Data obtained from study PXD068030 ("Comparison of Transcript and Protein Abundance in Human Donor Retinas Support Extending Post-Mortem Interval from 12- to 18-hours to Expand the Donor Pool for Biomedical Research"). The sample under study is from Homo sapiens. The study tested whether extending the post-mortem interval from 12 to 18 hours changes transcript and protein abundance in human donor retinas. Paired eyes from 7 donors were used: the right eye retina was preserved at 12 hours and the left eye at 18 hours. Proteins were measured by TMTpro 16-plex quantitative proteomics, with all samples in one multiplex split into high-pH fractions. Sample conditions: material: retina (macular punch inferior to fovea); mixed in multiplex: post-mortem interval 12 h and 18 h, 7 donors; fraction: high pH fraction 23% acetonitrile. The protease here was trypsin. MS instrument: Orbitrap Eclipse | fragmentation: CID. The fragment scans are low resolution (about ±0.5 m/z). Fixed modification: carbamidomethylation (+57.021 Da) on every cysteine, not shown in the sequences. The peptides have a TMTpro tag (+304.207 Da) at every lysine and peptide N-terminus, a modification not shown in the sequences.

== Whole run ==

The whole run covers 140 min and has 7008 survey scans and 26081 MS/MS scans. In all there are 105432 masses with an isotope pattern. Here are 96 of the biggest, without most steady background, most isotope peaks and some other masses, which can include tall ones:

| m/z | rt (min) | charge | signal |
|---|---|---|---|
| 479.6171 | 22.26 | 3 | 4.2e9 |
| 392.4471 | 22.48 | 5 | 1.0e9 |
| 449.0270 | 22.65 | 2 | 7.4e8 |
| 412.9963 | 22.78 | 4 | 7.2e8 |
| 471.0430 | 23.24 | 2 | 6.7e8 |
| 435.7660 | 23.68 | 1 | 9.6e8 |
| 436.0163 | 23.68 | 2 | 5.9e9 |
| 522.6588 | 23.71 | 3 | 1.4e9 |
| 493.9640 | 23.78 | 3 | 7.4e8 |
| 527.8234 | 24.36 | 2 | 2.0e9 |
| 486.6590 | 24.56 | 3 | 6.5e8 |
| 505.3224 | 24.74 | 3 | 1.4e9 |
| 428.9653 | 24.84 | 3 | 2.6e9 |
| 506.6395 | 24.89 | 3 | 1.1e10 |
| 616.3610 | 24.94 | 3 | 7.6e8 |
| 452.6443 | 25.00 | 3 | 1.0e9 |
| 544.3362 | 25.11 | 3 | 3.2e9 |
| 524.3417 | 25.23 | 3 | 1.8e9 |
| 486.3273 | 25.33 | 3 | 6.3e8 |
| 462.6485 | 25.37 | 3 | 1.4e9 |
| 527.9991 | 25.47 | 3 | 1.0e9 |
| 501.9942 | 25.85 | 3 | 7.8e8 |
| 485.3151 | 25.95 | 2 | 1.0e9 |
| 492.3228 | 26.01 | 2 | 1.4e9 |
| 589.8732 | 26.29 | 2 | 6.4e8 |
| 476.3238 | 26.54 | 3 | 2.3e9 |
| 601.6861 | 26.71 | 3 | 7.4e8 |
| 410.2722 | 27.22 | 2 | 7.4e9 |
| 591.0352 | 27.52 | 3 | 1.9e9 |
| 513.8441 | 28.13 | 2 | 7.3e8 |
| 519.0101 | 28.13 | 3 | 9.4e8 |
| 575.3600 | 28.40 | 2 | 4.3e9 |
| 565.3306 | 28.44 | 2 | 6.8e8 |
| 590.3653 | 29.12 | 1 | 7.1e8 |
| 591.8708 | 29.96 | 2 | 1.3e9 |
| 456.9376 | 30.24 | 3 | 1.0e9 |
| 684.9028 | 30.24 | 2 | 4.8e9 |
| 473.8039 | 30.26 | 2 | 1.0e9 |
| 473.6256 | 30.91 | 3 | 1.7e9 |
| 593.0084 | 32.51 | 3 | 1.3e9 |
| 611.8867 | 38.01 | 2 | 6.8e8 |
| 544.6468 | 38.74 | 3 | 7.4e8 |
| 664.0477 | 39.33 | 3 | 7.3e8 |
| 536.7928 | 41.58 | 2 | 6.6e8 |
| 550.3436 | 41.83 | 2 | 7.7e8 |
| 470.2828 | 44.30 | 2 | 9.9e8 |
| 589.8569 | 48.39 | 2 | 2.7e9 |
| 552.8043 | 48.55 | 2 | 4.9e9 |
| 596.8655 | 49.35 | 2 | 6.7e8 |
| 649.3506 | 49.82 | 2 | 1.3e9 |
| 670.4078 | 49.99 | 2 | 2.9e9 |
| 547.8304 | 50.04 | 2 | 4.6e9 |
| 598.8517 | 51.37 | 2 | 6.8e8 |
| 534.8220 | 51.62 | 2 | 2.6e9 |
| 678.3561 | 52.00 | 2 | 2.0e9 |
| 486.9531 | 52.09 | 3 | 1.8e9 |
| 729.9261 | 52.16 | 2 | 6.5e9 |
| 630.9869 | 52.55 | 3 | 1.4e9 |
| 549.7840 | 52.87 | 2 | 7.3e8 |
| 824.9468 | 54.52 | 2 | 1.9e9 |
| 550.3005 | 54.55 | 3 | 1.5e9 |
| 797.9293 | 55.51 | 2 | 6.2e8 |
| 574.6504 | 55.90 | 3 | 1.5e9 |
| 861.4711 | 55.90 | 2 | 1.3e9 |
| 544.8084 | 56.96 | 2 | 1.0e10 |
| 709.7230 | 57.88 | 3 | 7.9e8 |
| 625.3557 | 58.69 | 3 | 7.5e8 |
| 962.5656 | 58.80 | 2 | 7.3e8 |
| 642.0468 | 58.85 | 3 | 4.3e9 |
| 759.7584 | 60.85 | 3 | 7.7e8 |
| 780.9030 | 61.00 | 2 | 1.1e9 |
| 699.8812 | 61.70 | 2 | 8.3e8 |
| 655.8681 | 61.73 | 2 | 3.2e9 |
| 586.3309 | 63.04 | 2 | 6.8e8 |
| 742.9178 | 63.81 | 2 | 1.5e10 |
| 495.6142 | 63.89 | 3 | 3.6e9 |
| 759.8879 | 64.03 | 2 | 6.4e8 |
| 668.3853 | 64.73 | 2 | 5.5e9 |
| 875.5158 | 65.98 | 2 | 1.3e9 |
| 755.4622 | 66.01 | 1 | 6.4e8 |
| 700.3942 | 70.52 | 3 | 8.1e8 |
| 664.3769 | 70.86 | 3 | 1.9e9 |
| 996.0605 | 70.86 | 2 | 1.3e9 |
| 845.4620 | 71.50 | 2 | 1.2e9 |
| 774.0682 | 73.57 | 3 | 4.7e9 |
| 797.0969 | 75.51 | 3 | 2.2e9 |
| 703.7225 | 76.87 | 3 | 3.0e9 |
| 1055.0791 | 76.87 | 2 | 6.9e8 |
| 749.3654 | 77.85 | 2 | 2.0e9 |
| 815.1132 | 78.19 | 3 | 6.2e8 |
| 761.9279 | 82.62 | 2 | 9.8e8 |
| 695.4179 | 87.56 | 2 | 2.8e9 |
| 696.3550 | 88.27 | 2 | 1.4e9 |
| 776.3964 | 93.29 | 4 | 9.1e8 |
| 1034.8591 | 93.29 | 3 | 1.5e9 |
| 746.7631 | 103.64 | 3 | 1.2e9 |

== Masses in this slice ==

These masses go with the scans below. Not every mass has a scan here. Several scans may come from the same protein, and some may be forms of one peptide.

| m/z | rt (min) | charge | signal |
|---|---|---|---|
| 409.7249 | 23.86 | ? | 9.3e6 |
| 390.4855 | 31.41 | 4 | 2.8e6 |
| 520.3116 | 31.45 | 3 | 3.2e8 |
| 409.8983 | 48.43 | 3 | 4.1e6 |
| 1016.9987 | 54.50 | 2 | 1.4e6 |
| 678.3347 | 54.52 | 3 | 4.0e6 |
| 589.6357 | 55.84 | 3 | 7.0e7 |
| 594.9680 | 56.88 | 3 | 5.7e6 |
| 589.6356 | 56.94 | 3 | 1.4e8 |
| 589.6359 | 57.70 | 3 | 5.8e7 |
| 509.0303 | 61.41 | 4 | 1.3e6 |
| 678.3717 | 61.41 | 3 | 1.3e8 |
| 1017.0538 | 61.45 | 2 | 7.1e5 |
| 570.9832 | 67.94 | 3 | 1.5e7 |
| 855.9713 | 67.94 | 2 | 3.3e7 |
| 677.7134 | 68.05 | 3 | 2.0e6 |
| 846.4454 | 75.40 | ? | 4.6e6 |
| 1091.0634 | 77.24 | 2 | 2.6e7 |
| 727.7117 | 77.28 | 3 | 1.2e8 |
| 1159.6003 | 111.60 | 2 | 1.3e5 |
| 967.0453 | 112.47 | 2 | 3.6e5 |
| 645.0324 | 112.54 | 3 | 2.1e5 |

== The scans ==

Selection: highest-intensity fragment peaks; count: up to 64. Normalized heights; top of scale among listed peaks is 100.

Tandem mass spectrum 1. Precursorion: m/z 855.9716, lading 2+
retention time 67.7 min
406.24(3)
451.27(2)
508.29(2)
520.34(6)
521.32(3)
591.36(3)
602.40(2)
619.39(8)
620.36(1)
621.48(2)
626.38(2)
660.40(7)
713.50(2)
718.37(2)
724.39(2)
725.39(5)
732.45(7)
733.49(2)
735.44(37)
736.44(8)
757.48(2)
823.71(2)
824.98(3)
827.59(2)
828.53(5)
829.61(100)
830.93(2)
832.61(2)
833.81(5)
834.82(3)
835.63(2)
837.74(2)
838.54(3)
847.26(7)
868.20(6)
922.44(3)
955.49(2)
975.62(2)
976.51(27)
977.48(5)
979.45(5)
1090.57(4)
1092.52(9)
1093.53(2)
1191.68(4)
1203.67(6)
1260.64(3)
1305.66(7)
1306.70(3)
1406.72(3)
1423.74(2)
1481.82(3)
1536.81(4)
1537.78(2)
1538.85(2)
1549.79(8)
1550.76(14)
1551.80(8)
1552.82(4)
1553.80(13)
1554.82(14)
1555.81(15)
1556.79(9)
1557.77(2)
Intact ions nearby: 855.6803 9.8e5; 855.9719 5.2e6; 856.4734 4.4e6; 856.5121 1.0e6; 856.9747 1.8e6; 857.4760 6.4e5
Interpreted peaks: 451.27 y3, 508.29 y4, 621.48 y5, 735.44 y6, 979.45 y8, 1092.52 y9, 1191.68 y10, 1305.66 y11, 406.24 b1, 520.34 b2, 619.39 b3, 732.45 b4, 976.51 b6, 1090.57 b7, 1203.67 b8, 1260.64 b9, 1423.74 b10, 1536.81 b11, 718.37 y6-NH3, 602.40 b3-NH3, 1406.72 b10-NH3, 591.36 a3, 620.36 b3 isotope, 733.49 b4 isotope, 736.44 y6 isotope, 977.48 b6 isotope, 1093.53 y9 isotope, 1306.70 y11 isotope, 1537.78 b11 isotope
Top hit: TNVLEDNIGYLR (99%)

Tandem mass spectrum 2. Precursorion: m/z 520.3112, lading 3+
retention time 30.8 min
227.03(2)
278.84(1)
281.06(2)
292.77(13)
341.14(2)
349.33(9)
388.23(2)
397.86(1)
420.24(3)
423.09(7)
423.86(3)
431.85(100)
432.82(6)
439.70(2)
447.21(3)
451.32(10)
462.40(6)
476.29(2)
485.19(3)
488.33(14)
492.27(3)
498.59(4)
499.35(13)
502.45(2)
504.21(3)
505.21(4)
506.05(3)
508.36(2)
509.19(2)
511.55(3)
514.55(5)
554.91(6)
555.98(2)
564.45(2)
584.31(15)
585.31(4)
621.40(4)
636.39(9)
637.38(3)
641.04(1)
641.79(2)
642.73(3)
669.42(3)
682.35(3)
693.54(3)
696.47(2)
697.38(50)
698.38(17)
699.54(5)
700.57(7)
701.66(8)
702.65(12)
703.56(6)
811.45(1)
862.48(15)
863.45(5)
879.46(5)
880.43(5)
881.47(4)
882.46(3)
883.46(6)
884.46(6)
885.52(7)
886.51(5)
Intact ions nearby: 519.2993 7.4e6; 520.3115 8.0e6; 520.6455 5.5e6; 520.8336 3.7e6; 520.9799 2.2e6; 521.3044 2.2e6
Interpreted peaks: 451.32 y1, 636.39 y3, 862.48 y5, 431.85 y5^2, 488.33 y6^2, 447.21 b2, 584.31 b3, 292.77 b3^2, 697.38 b4, 349.33 b4^2, 462.40 b6^2, 554.91 b8^2, 585.31 b3 isotope, 637.38 y3 isotope, 698.38 b4 isotope, 863.45 y5 isotope
Top hit: AAHIPENAK (99%)

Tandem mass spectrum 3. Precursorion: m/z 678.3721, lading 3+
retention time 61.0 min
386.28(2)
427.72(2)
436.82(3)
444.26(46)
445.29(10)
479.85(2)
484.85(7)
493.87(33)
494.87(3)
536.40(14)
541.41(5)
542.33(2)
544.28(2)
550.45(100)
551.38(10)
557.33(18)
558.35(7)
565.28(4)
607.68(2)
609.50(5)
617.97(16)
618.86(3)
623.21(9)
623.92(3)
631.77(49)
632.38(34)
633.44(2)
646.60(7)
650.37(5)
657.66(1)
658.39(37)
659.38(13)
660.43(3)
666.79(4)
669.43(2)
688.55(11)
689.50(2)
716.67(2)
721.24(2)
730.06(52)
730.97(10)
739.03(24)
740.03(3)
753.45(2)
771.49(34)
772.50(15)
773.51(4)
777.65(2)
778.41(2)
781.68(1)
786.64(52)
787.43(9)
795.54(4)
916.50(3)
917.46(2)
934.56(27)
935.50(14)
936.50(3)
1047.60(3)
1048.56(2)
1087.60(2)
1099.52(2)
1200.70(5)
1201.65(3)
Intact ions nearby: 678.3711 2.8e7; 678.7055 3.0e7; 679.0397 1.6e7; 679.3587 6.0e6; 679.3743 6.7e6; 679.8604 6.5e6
Interpreted peaks: 444.26 y4, 557.33 y5, 658.39 y6, 771.49 y7, 934.56 y8, 1047.60 y9, 436.82 b5^2, 493.87 b6^2, 1099.52 b7, 550.45 b7^2, 688.55 b9^2, 739.03 b10^2, 795.54 b11^2, 916.50 y8-H2O, 730.06 b10-H2O^2, 786.64 b11-H2O^2, 631.77 y11^2 or b8^2, 445.29 y4 isotope, 558.35 y5 isotope, 659.38 y6 isotope, 772.50 y7 isotope, 917.46 y8-H2O isotope, 935.50 y8 isotope, 1048.56 y9 isotope
Top hit: HVDDTNLYLTIPTAR (99%)

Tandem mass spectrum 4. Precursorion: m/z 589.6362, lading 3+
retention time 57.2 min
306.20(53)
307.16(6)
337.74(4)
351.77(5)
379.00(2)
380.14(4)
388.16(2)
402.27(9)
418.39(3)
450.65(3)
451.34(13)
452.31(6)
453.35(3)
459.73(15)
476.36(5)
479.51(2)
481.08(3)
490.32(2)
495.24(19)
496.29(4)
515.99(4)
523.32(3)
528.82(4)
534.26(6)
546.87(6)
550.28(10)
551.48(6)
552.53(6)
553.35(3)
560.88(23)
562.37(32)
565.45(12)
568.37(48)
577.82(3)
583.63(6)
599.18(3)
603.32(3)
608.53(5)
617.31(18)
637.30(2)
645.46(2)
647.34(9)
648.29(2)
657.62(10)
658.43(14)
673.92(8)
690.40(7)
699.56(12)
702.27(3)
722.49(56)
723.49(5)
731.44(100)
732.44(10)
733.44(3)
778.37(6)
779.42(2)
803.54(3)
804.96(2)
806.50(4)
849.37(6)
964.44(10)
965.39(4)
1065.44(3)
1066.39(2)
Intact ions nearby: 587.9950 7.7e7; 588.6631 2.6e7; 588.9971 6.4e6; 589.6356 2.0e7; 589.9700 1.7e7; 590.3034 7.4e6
Interpreted peaks: 306.20 y2, 534.26 y4, 647.34 y5, 778.37 y6, 849.37 y7, 964.44 y8, 1065.44 y9, 418.39 b1, 565.45 b2, 803.54 b4, 402.27 b4^2, 459.73 b5^2, 495.24 b6^2, 560.88 b7^2, 617.31 b8^2, 673.92 b9^2, 731.44 b10^2, 722.49 b10-H2O^2, 648.29 y5 isotope, 779.42 y6 isotope, 965.39 y8 isotope, 1066.39 y9 isotope
Top hit: IM[Oxidation]HTDAMIIDMR (99%)

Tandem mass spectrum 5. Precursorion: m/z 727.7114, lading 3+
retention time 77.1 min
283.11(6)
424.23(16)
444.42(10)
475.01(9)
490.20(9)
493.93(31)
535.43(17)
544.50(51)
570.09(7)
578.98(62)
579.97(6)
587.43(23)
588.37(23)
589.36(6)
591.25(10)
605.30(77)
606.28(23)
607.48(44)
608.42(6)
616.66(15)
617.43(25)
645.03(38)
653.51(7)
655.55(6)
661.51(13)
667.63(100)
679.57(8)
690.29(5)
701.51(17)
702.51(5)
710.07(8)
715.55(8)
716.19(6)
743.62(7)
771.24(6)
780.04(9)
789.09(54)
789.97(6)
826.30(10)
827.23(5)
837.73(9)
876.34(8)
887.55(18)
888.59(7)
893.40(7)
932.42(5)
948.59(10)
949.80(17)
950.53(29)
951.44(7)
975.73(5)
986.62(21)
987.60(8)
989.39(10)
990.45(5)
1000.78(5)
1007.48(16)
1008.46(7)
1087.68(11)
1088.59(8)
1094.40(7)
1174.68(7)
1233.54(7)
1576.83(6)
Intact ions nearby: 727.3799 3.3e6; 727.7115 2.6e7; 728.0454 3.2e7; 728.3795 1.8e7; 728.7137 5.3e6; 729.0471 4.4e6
Interpreted peaks: 283.11 y2, 605.30 y5, 893.40 y7, 1007.48 y9, 1094.40 y10, 701.51 b4, 887.55 b6, 444.42 b6^2, 986.62 b7, 493.93 b7^2, 1087.68 b8, 544.50 b8^2, 1174.68 b9, 616.66 b10^2, 645.03 b11^2, 1576.83 b13, 789.09 b13^2, 837.73 b14^2, 1000.78 b17^2, 490.20 y4-H2O, 876.34 y7-NH3, 932.42 y8-H2O, 989.39 y9-H2O, 578.98 b9-H2O^2, 607.48 b10-H2O^2, 780.04 b13-H2O^2, 606.28 y5 isotope, 702.51 b4 isotope, 888.59 b6 isotope, 987.60 b7 isotope, 1008.46 y9 isotope, 1088.59 b8 isotope
Top hit: ALVIGEVTSGGCQPPQTY (99%)

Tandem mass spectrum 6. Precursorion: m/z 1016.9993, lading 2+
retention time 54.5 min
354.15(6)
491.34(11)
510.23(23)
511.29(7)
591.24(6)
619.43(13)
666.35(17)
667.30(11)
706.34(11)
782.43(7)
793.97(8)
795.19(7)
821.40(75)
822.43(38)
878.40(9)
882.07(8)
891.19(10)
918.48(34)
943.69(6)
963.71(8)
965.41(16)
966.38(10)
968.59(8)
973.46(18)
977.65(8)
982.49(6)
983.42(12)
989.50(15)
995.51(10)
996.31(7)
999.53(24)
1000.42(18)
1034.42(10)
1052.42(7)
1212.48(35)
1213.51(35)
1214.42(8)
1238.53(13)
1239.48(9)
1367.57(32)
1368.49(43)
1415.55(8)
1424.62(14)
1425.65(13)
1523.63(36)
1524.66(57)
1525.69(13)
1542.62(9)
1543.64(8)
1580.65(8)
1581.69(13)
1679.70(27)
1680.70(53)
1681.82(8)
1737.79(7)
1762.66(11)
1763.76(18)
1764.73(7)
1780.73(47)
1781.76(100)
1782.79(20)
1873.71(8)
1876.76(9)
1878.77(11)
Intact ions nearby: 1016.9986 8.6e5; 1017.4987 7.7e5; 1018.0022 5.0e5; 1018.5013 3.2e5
Interpreted peaks: 354.15 y3, 510.23 y5, 666.35 y7, 1212.48 y12, 1542.62 y16, 619.43 b4, 706.34 b5, 821.40 b6, 878.40 b7, 965.41 b8, 1052.42 b9, 1238.53 b10, 1367.57 b11, 1424.62 b12, 1523.63 b13, 1580.65 b14, 1679.70 b15, 1780.73 b16, 1034.42 b9-H2O, 491.34 b2 or y9^2, 511.29 y5 isotope, 822.43 b6 isotope, 966.38 b8 isotope, 1239.48 b10 isotope, 1425.65 b12 isotope, 1543.64 y16 isotope
Top hit: SVGASDGSSWEGVGVTPH (99%)

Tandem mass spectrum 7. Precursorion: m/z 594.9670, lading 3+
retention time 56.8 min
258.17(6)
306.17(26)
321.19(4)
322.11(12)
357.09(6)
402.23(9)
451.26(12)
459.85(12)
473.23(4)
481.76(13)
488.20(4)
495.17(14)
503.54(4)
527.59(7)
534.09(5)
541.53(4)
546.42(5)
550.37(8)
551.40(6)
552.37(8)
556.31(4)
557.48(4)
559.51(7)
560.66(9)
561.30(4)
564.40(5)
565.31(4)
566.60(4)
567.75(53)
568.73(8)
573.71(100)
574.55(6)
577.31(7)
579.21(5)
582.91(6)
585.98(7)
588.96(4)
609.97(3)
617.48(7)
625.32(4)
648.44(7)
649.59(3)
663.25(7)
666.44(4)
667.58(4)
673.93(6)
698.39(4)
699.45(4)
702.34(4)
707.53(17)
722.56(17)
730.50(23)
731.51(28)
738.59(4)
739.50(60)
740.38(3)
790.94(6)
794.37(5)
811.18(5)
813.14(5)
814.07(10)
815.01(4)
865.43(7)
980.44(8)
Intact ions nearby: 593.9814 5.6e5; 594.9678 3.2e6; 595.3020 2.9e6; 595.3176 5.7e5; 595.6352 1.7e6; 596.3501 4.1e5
Compared with scan 4, this peptide measures about 15.99 Da heavier. Shared peaks include that scan's b4^2, b5^2, b6^2, b7^2, b8^2, b9^2 and b10^2. Shifted by that mass: scan 4's y2 to 322.11, y4 to 550.37, y5 to 663.25, y6 to 794.37, y7 to 865.43.
Interpreted peaks: 322.11 y2, 550.37 y4, 663.25 y5, 794.37 y6, 865.43 y7, 980.44 y8, 609.97 y10^2, 702.34 b3, 402.23 b4^2, 459.85 b5^2, 495.17 b6^2, 560.66 b7^2, 617.48 b8^2, 673.93 b9^2, 731.51 b10^2, 481.76 y8-H2O^2, 722.56 b10-H2O^2
Top hit: IM[Oxidation]HTDAMIIDM[Oxidation]R (85%) or IM[Oxidation]HTDAM[Oxidation]IIDMR (10%)

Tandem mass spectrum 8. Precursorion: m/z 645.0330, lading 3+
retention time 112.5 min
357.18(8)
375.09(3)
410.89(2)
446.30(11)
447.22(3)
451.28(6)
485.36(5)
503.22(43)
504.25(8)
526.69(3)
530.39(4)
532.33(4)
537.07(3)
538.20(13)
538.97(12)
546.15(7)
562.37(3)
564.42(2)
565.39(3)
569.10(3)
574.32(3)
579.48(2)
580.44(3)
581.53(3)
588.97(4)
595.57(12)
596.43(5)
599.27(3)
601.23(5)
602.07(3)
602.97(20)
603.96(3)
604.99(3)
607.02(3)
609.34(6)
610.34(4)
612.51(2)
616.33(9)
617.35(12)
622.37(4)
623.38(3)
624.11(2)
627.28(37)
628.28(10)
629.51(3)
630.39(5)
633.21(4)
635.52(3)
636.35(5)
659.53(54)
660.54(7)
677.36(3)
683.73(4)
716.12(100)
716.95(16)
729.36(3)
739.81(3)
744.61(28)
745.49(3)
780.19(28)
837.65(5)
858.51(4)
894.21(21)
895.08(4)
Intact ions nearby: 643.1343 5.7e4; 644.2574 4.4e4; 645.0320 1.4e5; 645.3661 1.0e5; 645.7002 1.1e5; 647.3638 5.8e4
Interpreted peaks: 375.09 y3, 446.30 y4, 503.22 y5, 616.33 y6, 729.36 y7, 858.51 y8, 538.20 b8^2, 602.97 b9^2, 659.53 b10^2, 716.12 b11^2, 744.61 b12^2, 780.19 b13^2, 894.21 b15^2, 357.18 y3-H2O, 447.22 y4 isotope, 504.25 y5 isotope
Top hit: VTSEVALAEILGADLQ (90%)

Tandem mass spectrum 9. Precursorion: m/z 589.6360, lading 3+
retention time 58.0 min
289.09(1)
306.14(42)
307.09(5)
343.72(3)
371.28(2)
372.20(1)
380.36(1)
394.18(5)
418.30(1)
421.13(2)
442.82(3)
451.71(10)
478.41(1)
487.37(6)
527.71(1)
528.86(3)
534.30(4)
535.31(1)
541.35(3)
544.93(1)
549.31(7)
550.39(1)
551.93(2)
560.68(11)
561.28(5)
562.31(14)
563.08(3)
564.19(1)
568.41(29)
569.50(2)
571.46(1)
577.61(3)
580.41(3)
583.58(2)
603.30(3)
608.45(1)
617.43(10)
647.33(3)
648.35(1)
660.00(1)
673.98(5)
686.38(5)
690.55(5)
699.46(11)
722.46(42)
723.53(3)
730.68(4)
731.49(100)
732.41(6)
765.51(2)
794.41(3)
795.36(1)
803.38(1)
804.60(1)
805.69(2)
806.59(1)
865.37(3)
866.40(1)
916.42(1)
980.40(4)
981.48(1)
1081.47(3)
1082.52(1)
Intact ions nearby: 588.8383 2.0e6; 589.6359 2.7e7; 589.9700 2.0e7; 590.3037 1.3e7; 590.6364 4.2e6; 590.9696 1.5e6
Same precursor as scan 4. A modification may sit on another residue here, which would move the fragments between the two sites. Recurring here: scan 4's b7^2, b8^2, b9^2, b10^2, y2, y4 and y5.
Interpreted peaks: 306.14 y2, 534.30 y4, 647.33 y5, 794.41 y6, 865.37 y7, 980.40 y8, 1081.47 y9, 541.35 y9^2, 549.31 b2, 686.38 b3, 343.72 b3^2, 394.18 b4^2, 451.71 b5^2, 487.37 b6^2, 560.68 b7^2, 617.43 b8^2, 673.98 b9^2, 731.49 b10^2, 722.46 b10-H2O^2, 535.31 y4 isotope, 550.39 b2 isotope, 648.35 y5 isotope, 795.36 y6 isotope, 866.40 y7 isotope, 981.48 y8 isotope, 1082.52 y9 isotope
Top hit: IMHTDAM[Oxidation]IIDMR (99%)

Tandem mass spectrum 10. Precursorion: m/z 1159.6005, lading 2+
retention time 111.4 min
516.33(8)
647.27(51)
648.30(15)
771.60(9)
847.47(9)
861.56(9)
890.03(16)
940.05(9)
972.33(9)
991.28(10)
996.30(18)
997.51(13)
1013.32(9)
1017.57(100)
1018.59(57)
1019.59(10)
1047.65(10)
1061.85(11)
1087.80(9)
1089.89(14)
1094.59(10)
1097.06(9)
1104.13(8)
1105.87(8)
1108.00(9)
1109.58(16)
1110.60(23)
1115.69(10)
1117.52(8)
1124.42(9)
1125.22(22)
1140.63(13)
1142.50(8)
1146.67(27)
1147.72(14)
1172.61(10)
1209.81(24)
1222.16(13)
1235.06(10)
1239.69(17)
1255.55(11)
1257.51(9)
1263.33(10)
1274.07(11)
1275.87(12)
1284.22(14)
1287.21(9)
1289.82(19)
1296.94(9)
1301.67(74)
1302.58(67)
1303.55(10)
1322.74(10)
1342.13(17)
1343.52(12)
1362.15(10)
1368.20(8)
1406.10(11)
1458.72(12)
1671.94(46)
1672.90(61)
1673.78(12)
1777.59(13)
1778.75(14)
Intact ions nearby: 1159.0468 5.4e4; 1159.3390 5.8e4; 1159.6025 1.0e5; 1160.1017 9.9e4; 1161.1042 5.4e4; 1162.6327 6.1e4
Interpreted peaks: 647.27 y6, 847.47 y8, 1172.61 y11, 1301.67 y12, 861.56 b5, 1017.57 b7, 1146.67 b8, 1671.94 b13, 648.30 y6 isotope, 1018.59 b7 isotope, 1147.72 b8 isotope, 1302.58 y12 isotope
Top hit: AWDLAGVEPDITVPMSEAL (30%) or another sequence or form (70%)

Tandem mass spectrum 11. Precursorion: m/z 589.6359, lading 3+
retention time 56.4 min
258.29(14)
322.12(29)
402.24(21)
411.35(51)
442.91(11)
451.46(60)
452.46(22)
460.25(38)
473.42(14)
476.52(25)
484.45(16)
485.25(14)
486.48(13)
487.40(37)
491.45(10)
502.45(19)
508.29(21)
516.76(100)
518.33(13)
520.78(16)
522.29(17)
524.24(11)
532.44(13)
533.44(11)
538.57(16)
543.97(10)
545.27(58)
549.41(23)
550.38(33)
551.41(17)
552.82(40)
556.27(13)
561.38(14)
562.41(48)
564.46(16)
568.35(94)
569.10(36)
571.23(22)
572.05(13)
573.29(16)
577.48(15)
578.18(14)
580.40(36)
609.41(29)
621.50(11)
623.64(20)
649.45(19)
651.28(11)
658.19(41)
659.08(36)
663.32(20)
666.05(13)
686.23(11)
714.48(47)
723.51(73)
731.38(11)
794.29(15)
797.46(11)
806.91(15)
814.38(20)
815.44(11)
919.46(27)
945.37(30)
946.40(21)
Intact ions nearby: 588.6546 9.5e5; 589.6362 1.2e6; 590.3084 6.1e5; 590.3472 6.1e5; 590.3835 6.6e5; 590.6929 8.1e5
The same precursor as scan 9, but 2 min earlier. A modification may sit on another residue here, which would move the fragments between the two sites. Recurring here: that scan's b2, b6^2 and y6.
Interpreted peaks: 322.12 y2, 550.38 y4, 663.32 y5, 794.29 y6, 549.41 b2, 487.40 b6^2, 552.82 b7^2, 609.41 b8^2, 666.05 b9^2, 723.51 b10^2, 714.48 b10-H2O^2
Top hit: IMHTDAMIIDM[Oxidation]R (99%)

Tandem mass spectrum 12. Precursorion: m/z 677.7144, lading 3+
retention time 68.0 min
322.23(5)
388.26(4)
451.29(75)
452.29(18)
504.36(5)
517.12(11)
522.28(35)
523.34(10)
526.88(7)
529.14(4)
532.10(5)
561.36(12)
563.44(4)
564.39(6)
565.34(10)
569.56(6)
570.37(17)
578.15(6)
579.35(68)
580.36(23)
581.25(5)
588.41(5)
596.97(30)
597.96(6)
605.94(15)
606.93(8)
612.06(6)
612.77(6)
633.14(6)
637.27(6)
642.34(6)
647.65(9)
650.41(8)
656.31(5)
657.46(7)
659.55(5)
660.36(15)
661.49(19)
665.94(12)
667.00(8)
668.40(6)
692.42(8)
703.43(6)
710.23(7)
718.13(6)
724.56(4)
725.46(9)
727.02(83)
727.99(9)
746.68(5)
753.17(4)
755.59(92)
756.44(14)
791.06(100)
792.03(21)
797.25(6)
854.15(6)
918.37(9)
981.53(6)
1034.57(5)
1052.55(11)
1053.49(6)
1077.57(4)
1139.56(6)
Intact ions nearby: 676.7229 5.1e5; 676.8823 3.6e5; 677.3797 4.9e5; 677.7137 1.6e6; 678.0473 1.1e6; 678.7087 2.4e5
Interpreted peaks: 451.29 y1, 522.28 y2, 579.35 y3, 692.42 y4, 588.41 b3, 703.43 b4, 981.53 b6, 1052.55 b7, 526.88 b7^2, 1139.56 b8, 605.94 b9^2, 727.02 b11^2, 755.59 b12^2, 791.06 b13^2, 504.36 y2-H2O, 1034.57 b7-H2O, 596.97 b9-H2O^2, 661.49 b10-H2O^2, 561.36 y3-H2O or b8-H2O^2, 570.37 b3-H2O or b8^2, 452.29 y1 isotope, 523.34 y2 isotope, 580.36 y3 isotope, 1053.49 b7 isotope
Top hit: LVADN[Deamidated]YASAELGAK (95%)

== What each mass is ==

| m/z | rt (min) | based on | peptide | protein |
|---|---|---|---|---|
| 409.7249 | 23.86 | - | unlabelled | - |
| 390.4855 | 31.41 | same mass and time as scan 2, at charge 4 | AAHIPENAK | RBP3 |
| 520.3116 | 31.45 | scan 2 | AAHIPENAK | RBP3 |
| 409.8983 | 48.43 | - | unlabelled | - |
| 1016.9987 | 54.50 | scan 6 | SVGASDGSSWEGVGVTPH | RBP3 |
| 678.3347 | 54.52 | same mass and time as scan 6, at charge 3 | SVGASDGSSWEGVGVTPH | RBP3 |
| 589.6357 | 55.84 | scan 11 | IMHTDAMIIDM[Oxidation]R | RBP3 |
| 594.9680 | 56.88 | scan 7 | IM[Oxidation]HTDAMIIDM[Oxidation]R (site uncertain) | RBP3 |
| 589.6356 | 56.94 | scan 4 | IM[Oxidation]HTDAMIIDMR | RBP3 |
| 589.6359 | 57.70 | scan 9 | IMHTDAM[Oxidation]IIDMR | RBP3 |
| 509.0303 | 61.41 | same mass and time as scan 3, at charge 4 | HVDDTNLYLTIPTAR | RBP3 |
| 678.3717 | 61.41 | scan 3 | HVDDTNLYLTIPTAR | RBP3 |
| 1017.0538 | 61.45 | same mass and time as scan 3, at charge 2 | HVDDTNLYLTIPTAR | RBP3 |
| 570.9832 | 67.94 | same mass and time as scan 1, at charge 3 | TNVLEDNIGYLR | RBP3 |
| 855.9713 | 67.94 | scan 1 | TNVLEDNIGYLR | RBP3 |
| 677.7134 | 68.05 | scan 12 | LVADN[Deamidated]YASAELGAK | RBP3 |
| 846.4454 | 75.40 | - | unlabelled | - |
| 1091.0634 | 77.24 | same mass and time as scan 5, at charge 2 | ALVIGEVTSGGCQPPQTY | RBP3 |
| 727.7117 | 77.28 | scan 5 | ALVIGEVTSGGCQPPQTY | RBP3 |
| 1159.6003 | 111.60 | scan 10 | AWDLAGVEPDITVPMSEAL (only a guess) | RBP3, if the peptide is right |
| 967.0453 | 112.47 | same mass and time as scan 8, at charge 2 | VTSEVALAEILGADLQ | RBP3 |
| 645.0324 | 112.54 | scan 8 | VTSEVALAEILGADLQ | RBP3 |

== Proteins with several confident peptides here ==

- Scans 1, 2, 3, 4, 5, 6, 7, 8, 9, 11 and 12: 8 peptides of Retinol-binding protein 3 (RBP3, P10745). These scans cover residues 947-960, 975-990, 1000-1008, 1035-1046, 1071-1082 and 1164-1214 of its 1247 residues. Scan 10 may belong here too.